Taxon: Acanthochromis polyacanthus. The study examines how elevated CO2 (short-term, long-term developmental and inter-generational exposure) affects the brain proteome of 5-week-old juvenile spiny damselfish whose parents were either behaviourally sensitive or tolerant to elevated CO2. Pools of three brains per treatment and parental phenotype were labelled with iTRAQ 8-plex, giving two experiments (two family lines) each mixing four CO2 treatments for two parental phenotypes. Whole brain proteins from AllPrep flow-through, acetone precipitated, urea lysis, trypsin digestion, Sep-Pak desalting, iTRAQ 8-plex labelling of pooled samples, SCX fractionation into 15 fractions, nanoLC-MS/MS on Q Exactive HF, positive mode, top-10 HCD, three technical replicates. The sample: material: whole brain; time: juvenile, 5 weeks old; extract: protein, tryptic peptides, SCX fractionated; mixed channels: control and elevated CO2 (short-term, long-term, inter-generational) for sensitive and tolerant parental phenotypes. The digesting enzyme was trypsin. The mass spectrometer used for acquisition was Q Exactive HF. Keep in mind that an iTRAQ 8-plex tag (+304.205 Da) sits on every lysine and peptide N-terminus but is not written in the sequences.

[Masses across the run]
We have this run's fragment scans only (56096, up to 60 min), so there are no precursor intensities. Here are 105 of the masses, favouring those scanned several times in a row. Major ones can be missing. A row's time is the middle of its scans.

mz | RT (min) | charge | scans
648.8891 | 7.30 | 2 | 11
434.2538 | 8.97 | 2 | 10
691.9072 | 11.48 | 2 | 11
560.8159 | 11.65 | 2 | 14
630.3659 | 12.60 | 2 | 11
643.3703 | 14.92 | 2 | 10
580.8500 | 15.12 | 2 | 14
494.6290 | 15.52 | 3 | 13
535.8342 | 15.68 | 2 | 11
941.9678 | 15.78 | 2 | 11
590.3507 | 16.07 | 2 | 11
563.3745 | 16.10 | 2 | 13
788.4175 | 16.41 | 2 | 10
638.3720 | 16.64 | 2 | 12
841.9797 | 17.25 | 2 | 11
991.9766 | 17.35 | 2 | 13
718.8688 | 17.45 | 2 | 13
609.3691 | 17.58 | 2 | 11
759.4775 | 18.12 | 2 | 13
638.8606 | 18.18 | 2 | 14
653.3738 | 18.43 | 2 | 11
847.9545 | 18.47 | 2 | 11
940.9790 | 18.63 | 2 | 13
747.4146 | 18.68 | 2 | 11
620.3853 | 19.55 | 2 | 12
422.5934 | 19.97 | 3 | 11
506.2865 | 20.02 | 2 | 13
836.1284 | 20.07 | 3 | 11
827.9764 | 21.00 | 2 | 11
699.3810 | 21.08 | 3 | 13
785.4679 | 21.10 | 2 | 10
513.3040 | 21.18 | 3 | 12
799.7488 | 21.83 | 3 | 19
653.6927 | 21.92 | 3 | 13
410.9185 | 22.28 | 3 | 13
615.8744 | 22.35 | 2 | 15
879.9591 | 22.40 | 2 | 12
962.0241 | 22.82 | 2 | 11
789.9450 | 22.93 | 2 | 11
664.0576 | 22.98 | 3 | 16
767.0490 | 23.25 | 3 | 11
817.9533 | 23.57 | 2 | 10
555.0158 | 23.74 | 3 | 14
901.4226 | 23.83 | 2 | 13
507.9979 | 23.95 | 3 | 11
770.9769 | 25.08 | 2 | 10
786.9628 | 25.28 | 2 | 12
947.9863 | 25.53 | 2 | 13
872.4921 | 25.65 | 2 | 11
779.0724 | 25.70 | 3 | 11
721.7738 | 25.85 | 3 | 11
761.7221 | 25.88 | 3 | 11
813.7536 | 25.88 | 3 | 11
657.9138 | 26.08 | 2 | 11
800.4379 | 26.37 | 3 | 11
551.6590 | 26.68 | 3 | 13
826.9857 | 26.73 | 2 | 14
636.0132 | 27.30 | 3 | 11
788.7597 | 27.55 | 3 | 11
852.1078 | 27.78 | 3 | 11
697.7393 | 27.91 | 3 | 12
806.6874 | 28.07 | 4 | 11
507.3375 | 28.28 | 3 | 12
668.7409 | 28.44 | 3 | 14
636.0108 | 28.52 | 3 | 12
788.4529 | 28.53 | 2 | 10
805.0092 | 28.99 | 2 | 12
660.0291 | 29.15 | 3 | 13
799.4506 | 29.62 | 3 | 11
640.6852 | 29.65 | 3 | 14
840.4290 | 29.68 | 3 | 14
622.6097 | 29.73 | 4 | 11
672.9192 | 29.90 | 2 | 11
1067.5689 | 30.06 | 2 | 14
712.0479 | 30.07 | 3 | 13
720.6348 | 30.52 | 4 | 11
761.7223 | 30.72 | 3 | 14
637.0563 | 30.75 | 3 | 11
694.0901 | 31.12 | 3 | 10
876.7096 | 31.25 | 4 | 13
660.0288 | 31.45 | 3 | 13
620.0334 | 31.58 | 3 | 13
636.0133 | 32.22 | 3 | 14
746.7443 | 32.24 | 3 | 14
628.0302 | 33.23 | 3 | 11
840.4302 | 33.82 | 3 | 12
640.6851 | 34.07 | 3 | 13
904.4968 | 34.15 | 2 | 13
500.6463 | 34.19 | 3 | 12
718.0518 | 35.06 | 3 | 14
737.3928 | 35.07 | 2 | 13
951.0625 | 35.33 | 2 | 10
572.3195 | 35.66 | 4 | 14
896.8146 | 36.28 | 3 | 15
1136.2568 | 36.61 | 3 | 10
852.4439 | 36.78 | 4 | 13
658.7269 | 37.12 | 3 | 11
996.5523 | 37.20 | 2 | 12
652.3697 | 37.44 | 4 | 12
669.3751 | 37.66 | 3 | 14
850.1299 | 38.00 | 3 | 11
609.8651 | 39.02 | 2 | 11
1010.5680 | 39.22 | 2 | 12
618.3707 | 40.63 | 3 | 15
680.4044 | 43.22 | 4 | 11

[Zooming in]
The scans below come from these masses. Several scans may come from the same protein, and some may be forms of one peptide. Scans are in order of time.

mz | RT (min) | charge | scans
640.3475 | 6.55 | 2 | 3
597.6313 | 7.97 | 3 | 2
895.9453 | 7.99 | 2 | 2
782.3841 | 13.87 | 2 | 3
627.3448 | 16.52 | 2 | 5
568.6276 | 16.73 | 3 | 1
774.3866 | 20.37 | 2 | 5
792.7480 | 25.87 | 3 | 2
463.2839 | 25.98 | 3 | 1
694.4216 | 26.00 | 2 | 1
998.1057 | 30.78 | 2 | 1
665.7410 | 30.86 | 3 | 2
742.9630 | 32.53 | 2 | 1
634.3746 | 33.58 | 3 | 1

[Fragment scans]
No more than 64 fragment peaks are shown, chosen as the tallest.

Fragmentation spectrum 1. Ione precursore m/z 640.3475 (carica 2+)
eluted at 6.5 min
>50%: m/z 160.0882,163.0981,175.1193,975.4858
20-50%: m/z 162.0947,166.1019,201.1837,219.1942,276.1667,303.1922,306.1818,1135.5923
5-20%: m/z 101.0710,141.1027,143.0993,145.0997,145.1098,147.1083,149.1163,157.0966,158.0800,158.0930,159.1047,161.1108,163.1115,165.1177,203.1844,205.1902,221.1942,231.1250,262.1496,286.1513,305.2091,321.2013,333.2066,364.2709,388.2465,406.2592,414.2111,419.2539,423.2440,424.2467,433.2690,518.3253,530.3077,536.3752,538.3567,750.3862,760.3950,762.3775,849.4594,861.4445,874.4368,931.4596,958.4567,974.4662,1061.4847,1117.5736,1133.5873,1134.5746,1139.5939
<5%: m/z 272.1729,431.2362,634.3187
Ranked matches:
* TNTEVQQR | fairly high, 90%
Fragment matches:
* 175.12 = y1
* 431.24 = y3
* 530.31 = y4
* 760.40 = y6
* 874.44 = y7
* 406.26 = b1
* 750.39 = b4
* 849.46 = b5
* 158.09 = y1-NH3
* 286.15 = y2-NH3
* 414.21 = y3-NH3
* 101.07 = Q immonium

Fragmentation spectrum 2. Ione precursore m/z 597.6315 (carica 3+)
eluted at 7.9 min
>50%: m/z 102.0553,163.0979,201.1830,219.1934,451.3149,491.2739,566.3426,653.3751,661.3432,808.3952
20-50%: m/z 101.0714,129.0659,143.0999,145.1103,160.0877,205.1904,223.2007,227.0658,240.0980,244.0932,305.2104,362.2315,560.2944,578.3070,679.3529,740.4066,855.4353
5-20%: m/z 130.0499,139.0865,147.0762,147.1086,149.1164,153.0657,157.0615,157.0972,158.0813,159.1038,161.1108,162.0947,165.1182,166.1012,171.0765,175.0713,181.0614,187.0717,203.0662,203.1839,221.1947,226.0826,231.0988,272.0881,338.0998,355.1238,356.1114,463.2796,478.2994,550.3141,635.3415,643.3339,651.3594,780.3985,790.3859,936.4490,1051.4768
Ranked matches:
* GESTEQDSSDK | high, 99%
Fragment matches:
* 451.31 = y1
* 566.34 = y2
* 653.38 = y3
* 740.41 = y4
* 855.44 = y5
* 362.23 = b1
* 491.27 = b2
* 578.31 = b3
* 679.35 = b4
* 808.40 = b5
* 936.45 = b6
* 1051.48 = b7
* 560.29 = b3-H2O
* 661.34 = b4-H2O
* 790.39 = b5-H2O
* 463.28 = a2
* 550.31 = a3
* 651.36 = a4
* 780.40 = a5
* 101.07 = Q immonium
* 102.06 = E immonium
* 305.21 = whole tag

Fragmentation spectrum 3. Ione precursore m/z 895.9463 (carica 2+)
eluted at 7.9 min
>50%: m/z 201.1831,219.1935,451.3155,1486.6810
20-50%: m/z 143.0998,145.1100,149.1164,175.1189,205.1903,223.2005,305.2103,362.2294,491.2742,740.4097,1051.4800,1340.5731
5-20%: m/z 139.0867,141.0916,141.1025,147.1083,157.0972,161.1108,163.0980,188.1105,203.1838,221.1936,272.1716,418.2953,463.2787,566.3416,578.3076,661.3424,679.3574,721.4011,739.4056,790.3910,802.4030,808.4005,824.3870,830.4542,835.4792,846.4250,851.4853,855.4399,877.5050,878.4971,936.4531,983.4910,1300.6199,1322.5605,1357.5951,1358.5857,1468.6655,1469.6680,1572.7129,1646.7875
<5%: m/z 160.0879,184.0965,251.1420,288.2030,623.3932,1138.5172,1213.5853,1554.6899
Same neutral mass as scan 2, at another charge and at about the same time. Shared peaks include that scan's b4, b5, b6, b7, y1, y2, y4 and y5.
Ranked matches:
* GESTEQDSSDK | high, 99%
Fragment matches:
* 451.32 = y1
* 566.34 = y2
* 740.41 = y4
* 855.44 = y5
* 983.49 = y6
* 1213.59 = y8
* 1300.62 = y9
* 362.23 = b1
* 491.27 = b2
* 578.31 = b3
* 679.36 = b4
* 808.40 = b5
* 936.45 = b6
* 1051.48 = b7
* 1138.52 = b8
* 1340.57 = b10
* 661.34 = b4-H2O
* 790.39 = b5-H2O
* 1322.56 = b10-H2O
* 463.28 = a2
* 305.21 = whole tag

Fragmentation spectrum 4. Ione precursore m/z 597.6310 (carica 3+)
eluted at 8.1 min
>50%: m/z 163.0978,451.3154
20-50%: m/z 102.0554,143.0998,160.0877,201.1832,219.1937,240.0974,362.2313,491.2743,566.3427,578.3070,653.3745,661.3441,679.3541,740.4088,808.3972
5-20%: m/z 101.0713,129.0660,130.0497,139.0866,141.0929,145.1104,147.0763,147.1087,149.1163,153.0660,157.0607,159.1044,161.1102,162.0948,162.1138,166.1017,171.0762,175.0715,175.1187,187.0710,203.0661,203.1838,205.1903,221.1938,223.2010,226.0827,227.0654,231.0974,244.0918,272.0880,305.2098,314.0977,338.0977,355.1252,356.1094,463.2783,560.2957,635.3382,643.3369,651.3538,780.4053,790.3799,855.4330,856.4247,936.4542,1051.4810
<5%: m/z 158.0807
The same precursor as scan 2 and at about the same time. The peaks in common include that scan's b5, b6, b7, y1, y2, y3, y4 and y5.
Ranked matches:
* GESTEQDSSDK | high, 99%
Fragment matches:
* 451.32 = y1
* 566.34 = y2
* 653.37 = y3
* 740.41 = y4
* 855.43 = y5
* 362.23 = b1
* 491.27 = b2
* 578.31 = b3
* 679.35 = b4
* 808.40 = b5
* 936.45 = b6
* 1051.48 = b7
* 560.30 = b3-H2O
* 661.34 = b4-H2O
* 790.38 = b5-H2O
* 463.28 = a2
* 780.41 = a5
* 101.07 = Q immonium
* 102.06 = E immonium
* 305.21 = whole tag

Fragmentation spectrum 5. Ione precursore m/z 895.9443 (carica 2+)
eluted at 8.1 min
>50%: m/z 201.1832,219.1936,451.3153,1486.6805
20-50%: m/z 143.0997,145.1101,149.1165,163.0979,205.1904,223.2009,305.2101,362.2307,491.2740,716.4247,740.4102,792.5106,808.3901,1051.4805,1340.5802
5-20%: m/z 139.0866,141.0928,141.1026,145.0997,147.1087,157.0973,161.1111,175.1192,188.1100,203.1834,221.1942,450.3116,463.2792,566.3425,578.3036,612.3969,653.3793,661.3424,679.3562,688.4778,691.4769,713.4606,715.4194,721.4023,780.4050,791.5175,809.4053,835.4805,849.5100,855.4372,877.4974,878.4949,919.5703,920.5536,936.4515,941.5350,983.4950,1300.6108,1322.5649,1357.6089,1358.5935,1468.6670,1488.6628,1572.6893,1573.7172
Same neutral mass as scan 2, in a different charge state and at about the same time. The peaks in common include that scan's b5, b6, b7, y1, y2, y3, y4 and y5.
Ranked matches:
* GESTEQDSSDK | high, 99%
Fragment matches:
* 451.32 = y1
* 566.34 = y2
* 653.38 = y3
* 740.41 = y4
* 855.44 = y5
* 983.50 = y6
* 1300.61 = y9
* 362.23 = b1
* 491.27 = b2
* 578.30 = b3
* 679.36 = b4
* 808.39 = b5
* 936.45 = b6
* 1051.48 = b7
* 1340.58 = b10
* 661.34 = b4-H2O
* 1322.56 = b10-H2O
* 463.28 = a2
* 780.41 = a5
* 305.21 = whole tag

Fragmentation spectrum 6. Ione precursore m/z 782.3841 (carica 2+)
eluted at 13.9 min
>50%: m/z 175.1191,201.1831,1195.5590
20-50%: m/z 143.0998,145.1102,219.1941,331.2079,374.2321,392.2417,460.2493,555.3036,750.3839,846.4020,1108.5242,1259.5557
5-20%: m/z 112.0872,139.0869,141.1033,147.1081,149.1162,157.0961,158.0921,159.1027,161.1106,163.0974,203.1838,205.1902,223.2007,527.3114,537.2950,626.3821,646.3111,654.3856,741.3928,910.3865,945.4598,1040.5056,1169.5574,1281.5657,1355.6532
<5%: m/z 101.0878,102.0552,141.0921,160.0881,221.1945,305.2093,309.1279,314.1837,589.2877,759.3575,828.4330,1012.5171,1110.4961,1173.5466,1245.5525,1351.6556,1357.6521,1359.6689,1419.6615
Ranked matches:
* SYVSSM(ox)EEGVR | high, 99%
Fragment matches:
* 175.12 = y1
* 331.21 = y3
* 460.25 = y4
* 589.29 = y5
* 910.39 = y8
* 392.24 = b1
* 555.30 = b2
* 741.39 = b4
* 828.43 = b5
* 158.09 = y1-NH3
* 314.18 = y3-NH3
* 759.36 = y7-CH4SO
* 945.46 = y9-CH4SO
* 1108.52 = y10-CH4SO
* 537.30 = b2-H2O
* 1040.51 = b7-CH4SO
* 1169.56 = b8-CH4SO
* 527.31 = a2
* 626.38 = a3
* 750.38 = p-CH4SO++
* 102.06 = E immonium
* 112.09 = R-NH3 immonium
* 305.21 = whole tag

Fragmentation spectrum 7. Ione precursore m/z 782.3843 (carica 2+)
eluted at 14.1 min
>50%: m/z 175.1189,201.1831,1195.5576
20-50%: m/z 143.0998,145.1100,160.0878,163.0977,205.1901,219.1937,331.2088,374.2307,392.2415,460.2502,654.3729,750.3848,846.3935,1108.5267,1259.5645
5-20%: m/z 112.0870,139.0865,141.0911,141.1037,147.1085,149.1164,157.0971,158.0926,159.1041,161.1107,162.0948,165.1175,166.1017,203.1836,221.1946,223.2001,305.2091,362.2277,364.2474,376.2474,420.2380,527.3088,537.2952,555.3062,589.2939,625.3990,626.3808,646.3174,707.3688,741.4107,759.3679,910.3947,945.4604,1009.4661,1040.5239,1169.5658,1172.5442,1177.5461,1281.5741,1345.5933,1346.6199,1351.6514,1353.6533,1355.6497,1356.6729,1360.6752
The same precursor as scan 6 and at about the same time. Recurring here: scan 6's b1, b2, y1, y3, y4, y5 and y8.
Ranked matches:
* SYVSSM(ox)EEGVR | high, 99%
Fragment matches:
* 175.12 = y1
* 331.21 = y3
* 460.25 = y4
* 589.29 = y5
* 910.39 = y8
* 1009.47 = y9
* 1172.54 = y10
* 392.24 = b1
* 555.31 = b2
* 654.37 = b3
* 741.41 = b4
* 158.09 = y1-NH3
* 759.37 = y7-CH4SO
* 846.39 = y8-CH4SO
* 945.46 = y9-CH4SO
* 1108.53 = y10-CH4SO
* 537.30 = b2-H2O
* 1040.52 = b7-CH4SO
* 1169.57 = b8-CH4SO
* 364.25 = a1
* 527.31 = a2
* 626.38 = a3
* 750.38 = p-CH4SO++
* 112.09 = R-NH3 immonium

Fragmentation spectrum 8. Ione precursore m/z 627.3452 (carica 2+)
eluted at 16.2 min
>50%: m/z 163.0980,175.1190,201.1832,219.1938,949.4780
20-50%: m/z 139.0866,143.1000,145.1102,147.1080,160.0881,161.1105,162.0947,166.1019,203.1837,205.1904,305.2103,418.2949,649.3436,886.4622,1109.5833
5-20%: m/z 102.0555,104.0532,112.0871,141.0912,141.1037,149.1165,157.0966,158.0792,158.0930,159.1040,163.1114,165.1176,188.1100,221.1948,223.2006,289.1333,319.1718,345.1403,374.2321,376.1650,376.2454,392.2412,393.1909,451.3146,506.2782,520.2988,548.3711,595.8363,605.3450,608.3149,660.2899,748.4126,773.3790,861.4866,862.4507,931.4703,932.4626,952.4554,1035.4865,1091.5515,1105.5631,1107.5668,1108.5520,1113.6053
Ranked matches:
* SQEVISMR | high, 99%
Fragment matches:
* 175.12 = y1
* 393.19 = y3
* 506.28 = y4
* 605.35 = y5
* 862.45 = y7
* 392.24 = b1
* 520.30 = b2
* 649.34 = b3
* 748.41 = b4
* 861.49 = b5
* 158.09 = y1-NH3
* 289.13 = y2-NH3
* 376.17 = y3-NH3
* 102.06 = E immonium
* 104.05 = M immonium
* 112.09 = R-NH3 immonium
* 305.21 = whole tag

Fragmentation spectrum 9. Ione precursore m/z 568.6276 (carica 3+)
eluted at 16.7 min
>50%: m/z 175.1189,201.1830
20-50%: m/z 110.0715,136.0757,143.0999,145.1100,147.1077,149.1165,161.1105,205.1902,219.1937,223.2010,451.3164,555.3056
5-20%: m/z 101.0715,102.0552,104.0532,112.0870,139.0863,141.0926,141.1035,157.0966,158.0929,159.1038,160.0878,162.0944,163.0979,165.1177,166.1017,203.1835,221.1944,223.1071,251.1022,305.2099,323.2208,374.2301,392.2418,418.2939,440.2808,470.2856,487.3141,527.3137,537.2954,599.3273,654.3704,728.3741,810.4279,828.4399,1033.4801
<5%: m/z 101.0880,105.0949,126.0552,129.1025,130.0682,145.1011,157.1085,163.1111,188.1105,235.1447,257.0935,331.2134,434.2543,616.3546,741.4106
Compared with scan 7, the neutral mass is about 140.11 Da heavier. Shared peaks include that scan's b1, b2, b3, b4 and y1.
Ranked matches:
* SYVSSMEEGVRR | high, 99%
Fragment matches:
* 175.12 = y1
* 487.31 = y4
* 616.35 = y5
* 392.24 = b1
* 555.31 = b2
* 654.37 = b3
* 741.41 = b4
* 828.44 = b5
* 157.11 = y1-H2O
* 158.09 = y1-NH3
* 470.29 = y4-NH3
* 599.33 = y5-NH3
* 728.37 = y6-NH3
* 1033.48 = y9-NH3
* 537.30 = b2-H2O
* 810.43 = b5-H2O
* 527.31 = a2
* 102.06 = E immonium
* 104.05 = M immonium
* 112.09 = R-NH3 immonium
* 136.08 = Y immonium
* 305.21 = whole tag

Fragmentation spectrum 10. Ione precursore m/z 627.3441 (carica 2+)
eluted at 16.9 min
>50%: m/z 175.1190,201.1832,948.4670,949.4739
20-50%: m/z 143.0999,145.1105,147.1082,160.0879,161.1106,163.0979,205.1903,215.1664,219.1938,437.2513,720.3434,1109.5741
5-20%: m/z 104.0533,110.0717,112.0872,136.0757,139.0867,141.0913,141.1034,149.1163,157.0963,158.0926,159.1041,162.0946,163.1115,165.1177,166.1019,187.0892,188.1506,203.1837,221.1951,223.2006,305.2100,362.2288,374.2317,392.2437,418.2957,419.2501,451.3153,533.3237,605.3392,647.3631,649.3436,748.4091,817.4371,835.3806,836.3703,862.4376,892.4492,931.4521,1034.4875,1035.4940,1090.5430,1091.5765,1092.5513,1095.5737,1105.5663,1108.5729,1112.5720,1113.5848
The same precursor as scan 8. The peaks in common include that scan's b1, b3, b4, y1, y5 and y7.
Ranked matches:
* SQEVISMR | fairly high, 90%
Fragment matches:
* 175.12 = y1
* 605.34 = y5
* 862.44 = y7
* 392.24 = b1
* 649.34 = b3
* 748.41 = b4
* 158.09 = y1-NH3
* 104.05 = M immonium
* 112.09 = R-NH3 immonium
* 305.21 = whole tag

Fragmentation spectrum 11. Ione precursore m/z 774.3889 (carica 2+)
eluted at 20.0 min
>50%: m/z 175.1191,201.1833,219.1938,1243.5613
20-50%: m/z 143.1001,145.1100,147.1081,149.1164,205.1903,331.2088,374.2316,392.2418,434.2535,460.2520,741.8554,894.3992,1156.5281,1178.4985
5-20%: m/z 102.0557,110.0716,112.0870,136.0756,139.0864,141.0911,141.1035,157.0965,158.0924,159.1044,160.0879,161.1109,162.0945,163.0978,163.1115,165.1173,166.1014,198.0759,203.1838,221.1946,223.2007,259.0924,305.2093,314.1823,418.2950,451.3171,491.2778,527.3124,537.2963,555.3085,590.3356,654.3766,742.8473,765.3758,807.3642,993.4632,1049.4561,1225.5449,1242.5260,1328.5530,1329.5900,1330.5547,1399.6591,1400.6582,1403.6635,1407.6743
Relative to scan 6, this peptide measures about 15.99 Da lighter. Shared peaks include that scan's b1, b2, y1, y3 and y4. Shifted by that mass: scan 6's y8 to 894.40.
Ranked matches:
* SYVSSMEEGVR | high, 99%
Fragment matches:
* 175.12 = y1
* 331.21 = y3
* 460.25 = y4
* 807.36 = y7
* 894.40 = y8
* 993.46 = y9
* 1156.53 = y10
* 392.24 = b1
* 555.31 = b2
* 654.38 = b3
* 158.09 = y1-NH3
* 314.18 = y3-NH3
* 537.30 = b2-H2O
* 527.31 = a2
* 765.38 = p-H2O++
* 102.06 = E immonium
* 112.09 = R-NH3 immonium
* 136.08 = Y immonium

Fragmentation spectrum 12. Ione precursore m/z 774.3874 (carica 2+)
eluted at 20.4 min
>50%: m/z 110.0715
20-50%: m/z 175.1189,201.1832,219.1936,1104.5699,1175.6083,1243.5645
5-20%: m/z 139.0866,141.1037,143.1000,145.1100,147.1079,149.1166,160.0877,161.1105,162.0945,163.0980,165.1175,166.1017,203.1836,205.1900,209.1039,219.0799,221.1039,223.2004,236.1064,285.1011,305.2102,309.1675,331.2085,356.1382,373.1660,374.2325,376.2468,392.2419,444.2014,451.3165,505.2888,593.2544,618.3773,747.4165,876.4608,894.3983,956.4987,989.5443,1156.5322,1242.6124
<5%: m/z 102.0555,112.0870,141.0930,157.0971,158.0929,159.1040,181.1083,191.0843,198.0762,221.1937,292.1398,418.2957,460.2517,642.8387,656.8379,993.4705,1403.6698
The same precursor as scan 11 and at about the same time. Shared peaks include that scan's b1, y1, y3, y4, y8, y9 and y10.
Ranked matches:
* SYVSSMEEGVR | fairly high, 90%
Fragment matches:
* 175.12 = y1
* 331.21 = y3
* 460.25 = y4
* 894.40 = y8
* 993.47 = y9
* 1156.53 = y10
* 392.24 = b1
* 158.09 = y1-NH3
* 102.06 = E immonium
* 112.09 = R-NH3 immonium
* 305.21 = whole tag

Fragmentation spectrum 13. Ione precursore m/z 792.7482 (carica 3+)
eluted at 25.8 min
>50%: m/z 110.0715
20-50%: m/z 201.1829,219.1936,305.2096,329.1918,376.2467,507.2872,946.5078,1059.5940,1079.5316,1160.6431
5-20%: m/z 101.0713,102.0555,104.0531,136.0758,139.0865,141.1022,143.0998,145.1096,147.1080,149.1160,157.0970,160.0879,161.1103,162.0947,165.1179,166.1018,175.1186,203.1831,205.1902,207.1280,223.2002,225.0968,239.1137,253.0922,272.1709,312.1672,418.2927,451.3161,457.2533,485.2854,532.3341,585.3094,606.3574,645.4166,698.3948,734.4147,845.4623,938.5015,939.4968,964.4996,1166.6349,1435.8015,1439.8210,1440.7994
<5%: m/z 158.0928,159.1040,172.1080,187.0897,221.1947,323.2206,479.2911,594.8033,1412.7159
Ranked matches:
* AMVQTEDHTLTFIQQPGR | high, 99%
Fragment matches:
* 175.12 = y1
* 329.19 = y3
* 457.25 = y4
* 585.31 = y5
* 698.39 = y6
* 845.46 = y7
* 946.51 = y8
* 1059.59 = y9
* 1160.64 = y10
* 1412.72 = y12
* 376.25 = b1
* 507.29 = b2
* 606.36 = b3
* 734.41 = b4
* 964.50 = b6
* 1079.53 = b7
* 158.09 = y1-NH3
* 312.17 = y3-NH3
* 479.29 = a2
* 225.10 = internal DH-CO
* 239.11 = internal HT
* 253.09 = internal DH
* 101.07 = Q immonium
* 102.06 = E immonium
* 104.05 = M immonium
* 110.07 = H immonium
* 305.21 = whole tag

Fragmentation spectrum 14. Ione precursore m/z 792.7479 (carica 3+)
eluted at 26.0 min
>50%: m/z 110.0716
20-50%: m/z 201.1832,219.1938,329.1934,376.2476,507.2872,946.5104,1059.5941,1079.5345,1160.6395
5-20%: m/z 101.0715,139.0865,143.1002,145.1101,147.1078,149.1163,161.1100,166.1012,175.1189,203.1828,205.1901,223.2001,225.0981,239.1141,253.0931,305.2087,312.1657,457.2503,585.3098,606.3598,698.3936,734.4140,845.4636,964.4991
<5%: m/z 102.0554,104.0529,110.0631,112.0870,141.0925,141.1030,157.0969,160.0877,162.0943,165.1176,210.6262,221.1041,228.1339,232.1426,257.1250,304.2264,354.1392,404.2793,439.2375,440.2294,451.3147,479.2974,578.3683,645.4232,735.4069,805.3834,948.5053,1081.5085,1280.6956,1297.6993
The same precursor as scan 13 and at about the same time. Shared peaks include scan 13's y3, y4, y5, y6, y7, y8, y9 and y10.
Ranked matches:
* AMVQTEDHTLTFIQQPGR | high, 99%
Fragment matches:
* 175.12 = y1
* 232.14 = y2
* 329.19 = y3
* 457.25 = y4
* 585.31 = y5
* 698.39 = y6
* 845.46 = y7
* 946.51 = y8
* 1059.59 = y9
* 1160.64 = y10
* 1297.70 = y11
* 376.25 = b1
* 507.29 = b2
* 606.36 = b3
* 734.41 = b4
* 964.50 = b6
* 1079.53 = b7
* 312.17 = y3-NH3
* 439.24 = y4-H2O
* 440.23 = y4-NH3
* 479.30 = a2
* 578.37 = a3
* 221.10 = internal HT-H2O
* 225.10 = internal DH-CO
* 228.13 = internal VQ
* 239.11 = internal HT
* 253.09 = internal DH
* 257.13 = internal QQ
* 354.14 = internal DHT
* 101.07 = Q immonium
* 102.06 = E immonium
* 104.05 = M immonium
* 110.07 = H immonium
* 112.09 = R-NH3 immonium

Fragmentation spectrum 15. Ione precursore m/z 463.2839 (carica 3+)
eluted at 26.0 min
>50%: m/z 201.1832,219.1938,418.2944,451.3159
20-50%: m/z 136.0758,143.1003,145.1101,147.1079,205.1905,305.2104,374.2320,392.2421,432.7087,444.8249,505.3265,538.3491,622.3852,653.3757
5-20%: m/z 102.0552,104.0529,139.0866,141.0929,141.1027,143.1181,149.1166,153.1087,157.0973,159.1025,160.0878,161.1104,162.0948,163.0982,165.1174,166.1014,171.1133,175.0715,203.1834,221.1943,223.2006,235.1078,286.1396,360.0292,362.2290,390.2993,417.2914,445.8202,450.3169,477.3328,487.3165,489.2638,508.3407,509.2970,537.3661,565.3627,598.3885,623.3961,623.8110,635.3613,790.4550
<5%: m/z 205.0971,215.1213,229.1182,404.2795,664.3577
Ranked matches:
* LFGIDSK | high, 99%
Fragment matches:
* 451.32 = y1
* 538.35 = y2
* 653.38 = y3
* 418.29 = b1
* 565.36 = b2
* 622.39 = b3
* 635.36 = y3-H2O
* 390.30 = a1
* 537.37 = a2
* 286.14 = internal GID
* 305.21 = whole tag

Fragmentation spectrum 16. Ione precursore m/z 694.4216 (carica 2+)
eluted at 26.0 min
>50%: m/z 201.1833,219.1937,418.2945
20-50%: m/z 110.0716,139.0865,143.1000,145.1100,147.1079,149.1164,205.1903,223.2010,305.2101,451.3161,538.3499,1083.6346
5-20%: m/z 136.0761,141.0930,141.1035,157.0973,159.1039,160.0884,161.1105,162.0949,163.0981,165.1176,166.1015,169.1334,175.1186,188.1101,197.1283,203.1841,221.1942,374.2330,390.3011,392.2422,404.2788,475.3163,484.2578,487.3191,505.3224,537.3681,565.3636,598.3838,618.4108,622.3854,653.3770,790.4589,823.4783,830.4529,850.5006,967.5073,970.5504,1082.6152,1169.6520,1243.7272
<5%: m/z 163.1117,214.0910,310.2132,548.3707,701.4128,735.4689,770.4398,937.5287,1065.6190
The same neutral mass as scan 15, in a different charge state and at about the same time. Shared peaks include scan 15's b1, b2, b3, y1, y2 and y3.
Ranked matches:
* LFGIDSK | high, 99%
Fragment matches:
* 451.32 = y1
* 538.35 = y2
* 653.38 = y3
* 823.48 = y5
* 970.55 = y6
* 418.29 = b1
* 565.36 = b2
* 622.39 = b3
* 735.47 = b4
* 850.50 = b5
* 937.53 = b6
* 390.30 = a1
* 537.37 = a2
* 305.21 = whole tag

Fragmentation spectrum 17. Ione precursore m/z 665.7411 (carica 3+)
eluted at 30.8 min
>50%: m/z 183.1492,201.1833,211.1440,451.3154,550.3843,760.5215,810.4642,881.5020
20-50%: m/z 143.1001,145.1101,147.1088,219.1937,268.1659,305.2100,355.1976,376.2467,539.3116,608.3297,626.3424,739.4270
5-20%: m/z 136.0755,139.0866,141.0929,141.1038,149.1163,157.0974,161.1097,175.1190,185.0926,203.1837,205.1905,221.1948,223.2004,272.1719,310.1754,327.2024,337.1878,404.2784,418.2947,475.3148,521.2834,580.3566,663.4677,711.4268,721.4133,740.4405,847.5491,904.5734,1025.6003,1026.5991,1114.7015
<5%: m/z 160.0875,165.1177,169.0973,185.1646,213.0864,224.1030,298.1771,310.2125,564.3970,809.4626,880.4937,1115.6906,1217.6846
Ranked matches:
* AYSIAAPLGSPLVK | high, 99%
Fragment matches:
* 451.32 = y1
* 550.38 = y2
* 663.47 = y3
* 760.52 = y4
* 847.55 = y5
* 904.57 = y6
* 1114.70 = y8
* 376.25 = b1
* 539.31 = b2
* 626.34 = b3
* 739.43 = b4
* 810.46 = b5
* 881.50 = b6
* 608.33 = b3-H2O
* 721.41 = b4-H2O
* 1217.68 = b10-H2O
* 711.43 = a4
* 157.10 = internal SP-CO
* 169.10 = internal AP
* 183.15 = internal PL-CO
* 185.09 = internal SP
* 211.14 = internal PL
* 268.17 = internal PLG
* 298.18 = internal SPL
* 310.21 = internal PLV
* 355.20 = internal PLGS
* 136.08 = Y immonium
* 305.21 = whole tag

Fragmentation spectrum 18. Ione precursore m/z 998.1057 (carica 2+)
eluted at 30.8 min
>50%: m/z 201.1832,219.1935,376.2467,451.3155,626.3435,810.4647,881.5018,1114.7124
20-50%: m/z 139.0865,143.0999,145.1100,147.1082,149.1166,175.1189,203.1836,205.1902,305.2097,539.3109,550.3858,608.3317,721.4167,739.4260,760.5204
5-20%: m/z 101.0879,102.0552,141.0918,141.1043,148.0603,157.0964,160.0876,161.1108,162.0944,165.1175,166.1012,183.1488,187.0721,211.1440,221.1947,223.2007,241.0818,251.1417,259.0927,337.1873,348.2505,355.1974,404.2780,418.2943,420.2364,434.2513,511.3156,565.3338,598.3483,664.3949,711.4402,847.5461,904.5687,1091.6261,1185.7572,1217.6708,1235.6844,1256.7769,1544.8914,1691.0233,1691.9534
The same neutral mass as scan 17, in a different charge state and at about the same time. Recurring here: that scan's b5, b6, y1, y2, y4, y5, y6 and y8.
Ranked matches:
* AYSIAAPLGSPLVK | high, 99%
Fragment matches:
* 451.32 = y1
* 550.39 = y2
* 760.52 = y4
* 847.55 = y5
* 904.57 = y6
* 1114.71 = y8
* 1185.76 = y9
* 1256.78 = y10
* 376.25 = b1
* 539.31 = b2
* 626.34 = b3
* 739.43 = b4
* 810.46 = b5
* 881.50 = b6
* 1091.63 = b8
* 1235.68 = b10
* 1544.89 = b13
* 608.33 = b3-H2O
* 721.42 = b4-H2O
* 1217.67 = b10-H2O
* 348.25 = a1
* 511.32 = a2
* 598.35 = a3
* 183.15 = internal PL-CO
* 211.14 = internal PL
* 355.20 = internal PLGS
* 565.33 = internal PLGSPL
* 305.21 = whole tag

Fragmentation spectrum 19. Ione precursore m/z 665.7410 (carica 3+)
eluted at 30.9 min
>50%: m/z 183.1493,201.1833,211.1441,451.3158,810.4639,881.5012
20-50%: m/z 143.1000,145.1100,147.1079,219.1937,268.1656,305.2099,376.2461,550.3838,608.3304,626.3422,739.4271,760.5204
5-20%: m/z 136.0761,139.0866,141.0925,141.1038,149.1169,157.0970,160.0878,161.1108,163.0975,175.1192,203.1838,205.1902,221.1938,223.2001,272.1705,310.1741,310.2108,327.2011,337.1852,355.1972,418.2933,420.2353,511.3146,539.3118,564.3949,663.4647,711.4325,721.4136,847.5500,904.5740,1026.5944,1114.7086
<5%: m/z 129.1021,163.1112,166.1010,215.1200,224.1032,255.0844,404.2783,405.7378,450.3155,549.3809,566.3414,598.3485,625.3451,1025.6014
Same precursor as scan 17 and at about the same time. Shared peaks include that scan's b6, y1, y2, y3, y4, y5, y6 and y8.
Ranked matches:
* AYSIAAPLGSPLVK | high, 99%
Fragment matches:
* 451.32 = y1
* 550.38 = y2
* 663.46 = y3
* 760.52 = y4
* 847.55 = y5
* 904.57 = y6
* 1114.71 = y8
* 376.25 = b1
* 539.31 = b2
* 626.34 = b3
* 739.43 = b4
* 810.46 = b5
* 881.50 = b6
* 608.33 = b3-H2O
* 721.41 = b4-H2O
* 511.31 = a2
* 598.35 = a3
* 711.43 = a4
* 183.15 = internal PL-CO
* 211.14 = internal PL
* 268.17 = internal PLG
* 310.21 = internal PLV
* 355.20 = internal PLGS
* 136.08 = Y immonium
* 305.21 = whole tag

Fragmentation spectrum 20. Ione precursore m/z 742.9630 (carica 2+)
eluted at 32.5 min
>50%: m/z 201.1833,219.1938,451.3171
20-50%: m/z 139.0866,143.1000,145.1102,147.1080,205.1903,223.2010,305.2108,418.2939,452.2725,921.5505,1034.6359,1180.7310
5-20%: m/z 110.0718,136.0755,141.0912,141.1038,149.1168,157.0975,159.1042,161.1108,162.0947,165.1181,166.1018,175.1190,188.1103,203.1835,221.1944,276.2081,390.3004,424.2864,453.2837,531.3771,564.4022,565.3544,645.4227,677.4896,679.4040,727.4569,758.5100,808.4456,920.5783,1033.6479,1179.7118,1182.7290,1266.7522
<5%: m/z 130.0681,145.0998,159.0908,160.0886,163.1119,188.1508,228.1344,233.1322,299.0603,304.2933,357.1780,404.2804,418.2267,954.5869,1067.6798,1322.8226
Ranked matches:
* FLNELIK | low, 45%
* FLNELLK | low, 45%
Leucine and isoleucine cannot be told apart here.
Fragment matches (top candidate):
* 451.32 = y1
* 564.40 = y2
* 677.49 = y3
* 920.58 = y5
* 1033.65 = y6
* 452.27 = b1
* 565.35 = b2
* 679.40 = b3
* 808.45 = b4
* 921.55 = b5
* 1034.64 = b6
* 424.29 = a1
* 357.18 = internal LNE
* 305.21 = whole tag
Likely interfering peptide: LLNLYIK, 2+, precursor 742.98. Ions: b2 531.38, b3 645.42, b4 758.51, y5 954.59, y6 1067.68

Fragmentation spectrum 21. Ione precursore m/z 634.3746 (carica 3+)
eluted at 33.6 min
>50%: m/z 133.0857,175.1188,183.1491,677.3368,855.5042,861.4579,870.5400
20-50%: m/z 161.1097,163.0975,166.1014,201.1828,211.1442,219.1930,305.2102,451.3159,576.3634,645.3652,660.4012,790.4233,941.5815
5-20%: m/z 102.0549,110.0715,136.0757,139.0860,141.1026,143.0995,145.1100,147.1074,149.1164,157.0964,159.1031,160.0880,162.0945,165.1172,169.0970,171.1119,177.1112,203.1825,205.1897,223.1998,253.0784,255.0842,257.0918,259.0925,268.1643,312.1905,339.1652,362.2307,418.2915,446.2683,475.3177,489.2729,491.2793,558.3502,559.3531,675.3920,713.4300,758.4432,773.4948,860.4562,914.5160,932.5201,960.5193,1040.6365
Ranked matches:
* GEADLAVAPLTLTAVR | fairly high, 90%
Fragment matches:
* 175.12 = y1
* 446.27 = y4
* 559.35 = y5
* 660.40 = y6
* 773.49 = y7
* 870.54 = y8
* 941.58 = y9
* 1040.64 = y10
* 362.23 = b1
* 491.28 = b2
* 677.34 = b4
* 790.42 = b5
* 861.46 = b6
* 960.52 = b7
* 268.16 = internal VAP
* 312.19 = internal PLT
* 102.05 = E immonium
* 305.21 = whole tag
Likely interfering peptide: GLTPTGTLPLGVLSGGR, 3+, precursor 634.04. Ions: b2 475.32, y5 489.27, b3 576.36, y7 645.37, y8 758.44, y9 855.50

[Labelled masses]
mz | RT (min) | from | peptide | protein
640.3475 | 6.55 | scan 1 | TNTEVQQR | Ubiquitin-protein ligase E3C (A0A3Q1EX56)
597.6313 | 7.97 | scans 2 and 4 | GESTEQDSSDK | Si:ch211-251b21.1 (A0A3Q1GM17)
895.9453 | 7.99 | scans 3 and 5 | GESTEQDSSDK | Si:ch211-251b21.1 (A0A3Q1GM17)
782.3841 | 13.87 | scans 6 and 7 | SYVSSM(ox)EEGVR | Si:ch211-251b21.1 (A0A3Q1GM17)
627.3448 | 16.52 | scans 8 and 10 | SQEVISMR | Si:ch211-251b21.1 (A0A3Q1GM17)
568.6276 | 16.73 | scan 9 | SYVSSMEEGVRR | Si:ch211-251b21.1 (A0A3Q1GM17)
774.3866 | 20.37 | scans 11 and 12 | SYVSSMEEGVR | Si:ch211-251b21.1 (A0A3Q1GM17)
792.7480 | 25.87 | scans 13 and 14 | AMVQTEDHTLTFIQQPGR | ER membrane protein complex subunit 1 (A0A3Q1GKV0)
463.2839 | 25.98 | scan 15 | LFGIDSK | ER membrane protein complex subunit 1 (A0A3Q1GKV0)
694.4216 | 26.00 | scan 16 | LFGIDSK | ER membrane protein complex subunit 1 (A0A3Q1GKV0)
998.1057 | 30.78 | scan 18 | AYSIAAPLGSPLVK | Si:ch211-251b21.1 (A0A3Q1GM17)
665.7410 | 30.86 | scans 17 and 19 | AYSIAAPLGSPLVK | Si:ch211-251b21.1 (A0A3Q1GM17)
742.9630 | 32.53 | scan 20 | FLNELIK (I or L uncertain) | Ubiquitin-protein ligase E3C (A0A3Q1EX56)
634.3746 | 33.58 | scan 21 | GEADLAVAPLTLTAVR | Si:ch211-251b21.1 (A0A3Q1GM17)

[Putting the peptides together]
- Scans 1 and 20: 2 peptides of Ubiquitin-protein ligase E3C (A0A3Q1EX56). These scans cover residues 581-588 and 774-780 of its 1081 residues.
- Scans 2, 3, 4, 5, 6, 7, 8, 9, 10, 11, 12, 17, 18, 19 and 21: 6 peptides of Si:ch211-251b21.1 (A0A3Q1GM17). These scans cover residues 98-113, 270-281, 309-330 and 427-437 of its 440 residues.
- Scans 13, 14, 15 and 16: 2 peptides of ER membrane protein complex subunit 1 (A0A3Q1GKV0). These scans cover residues 307-324 and 429-435 of its 877 residues.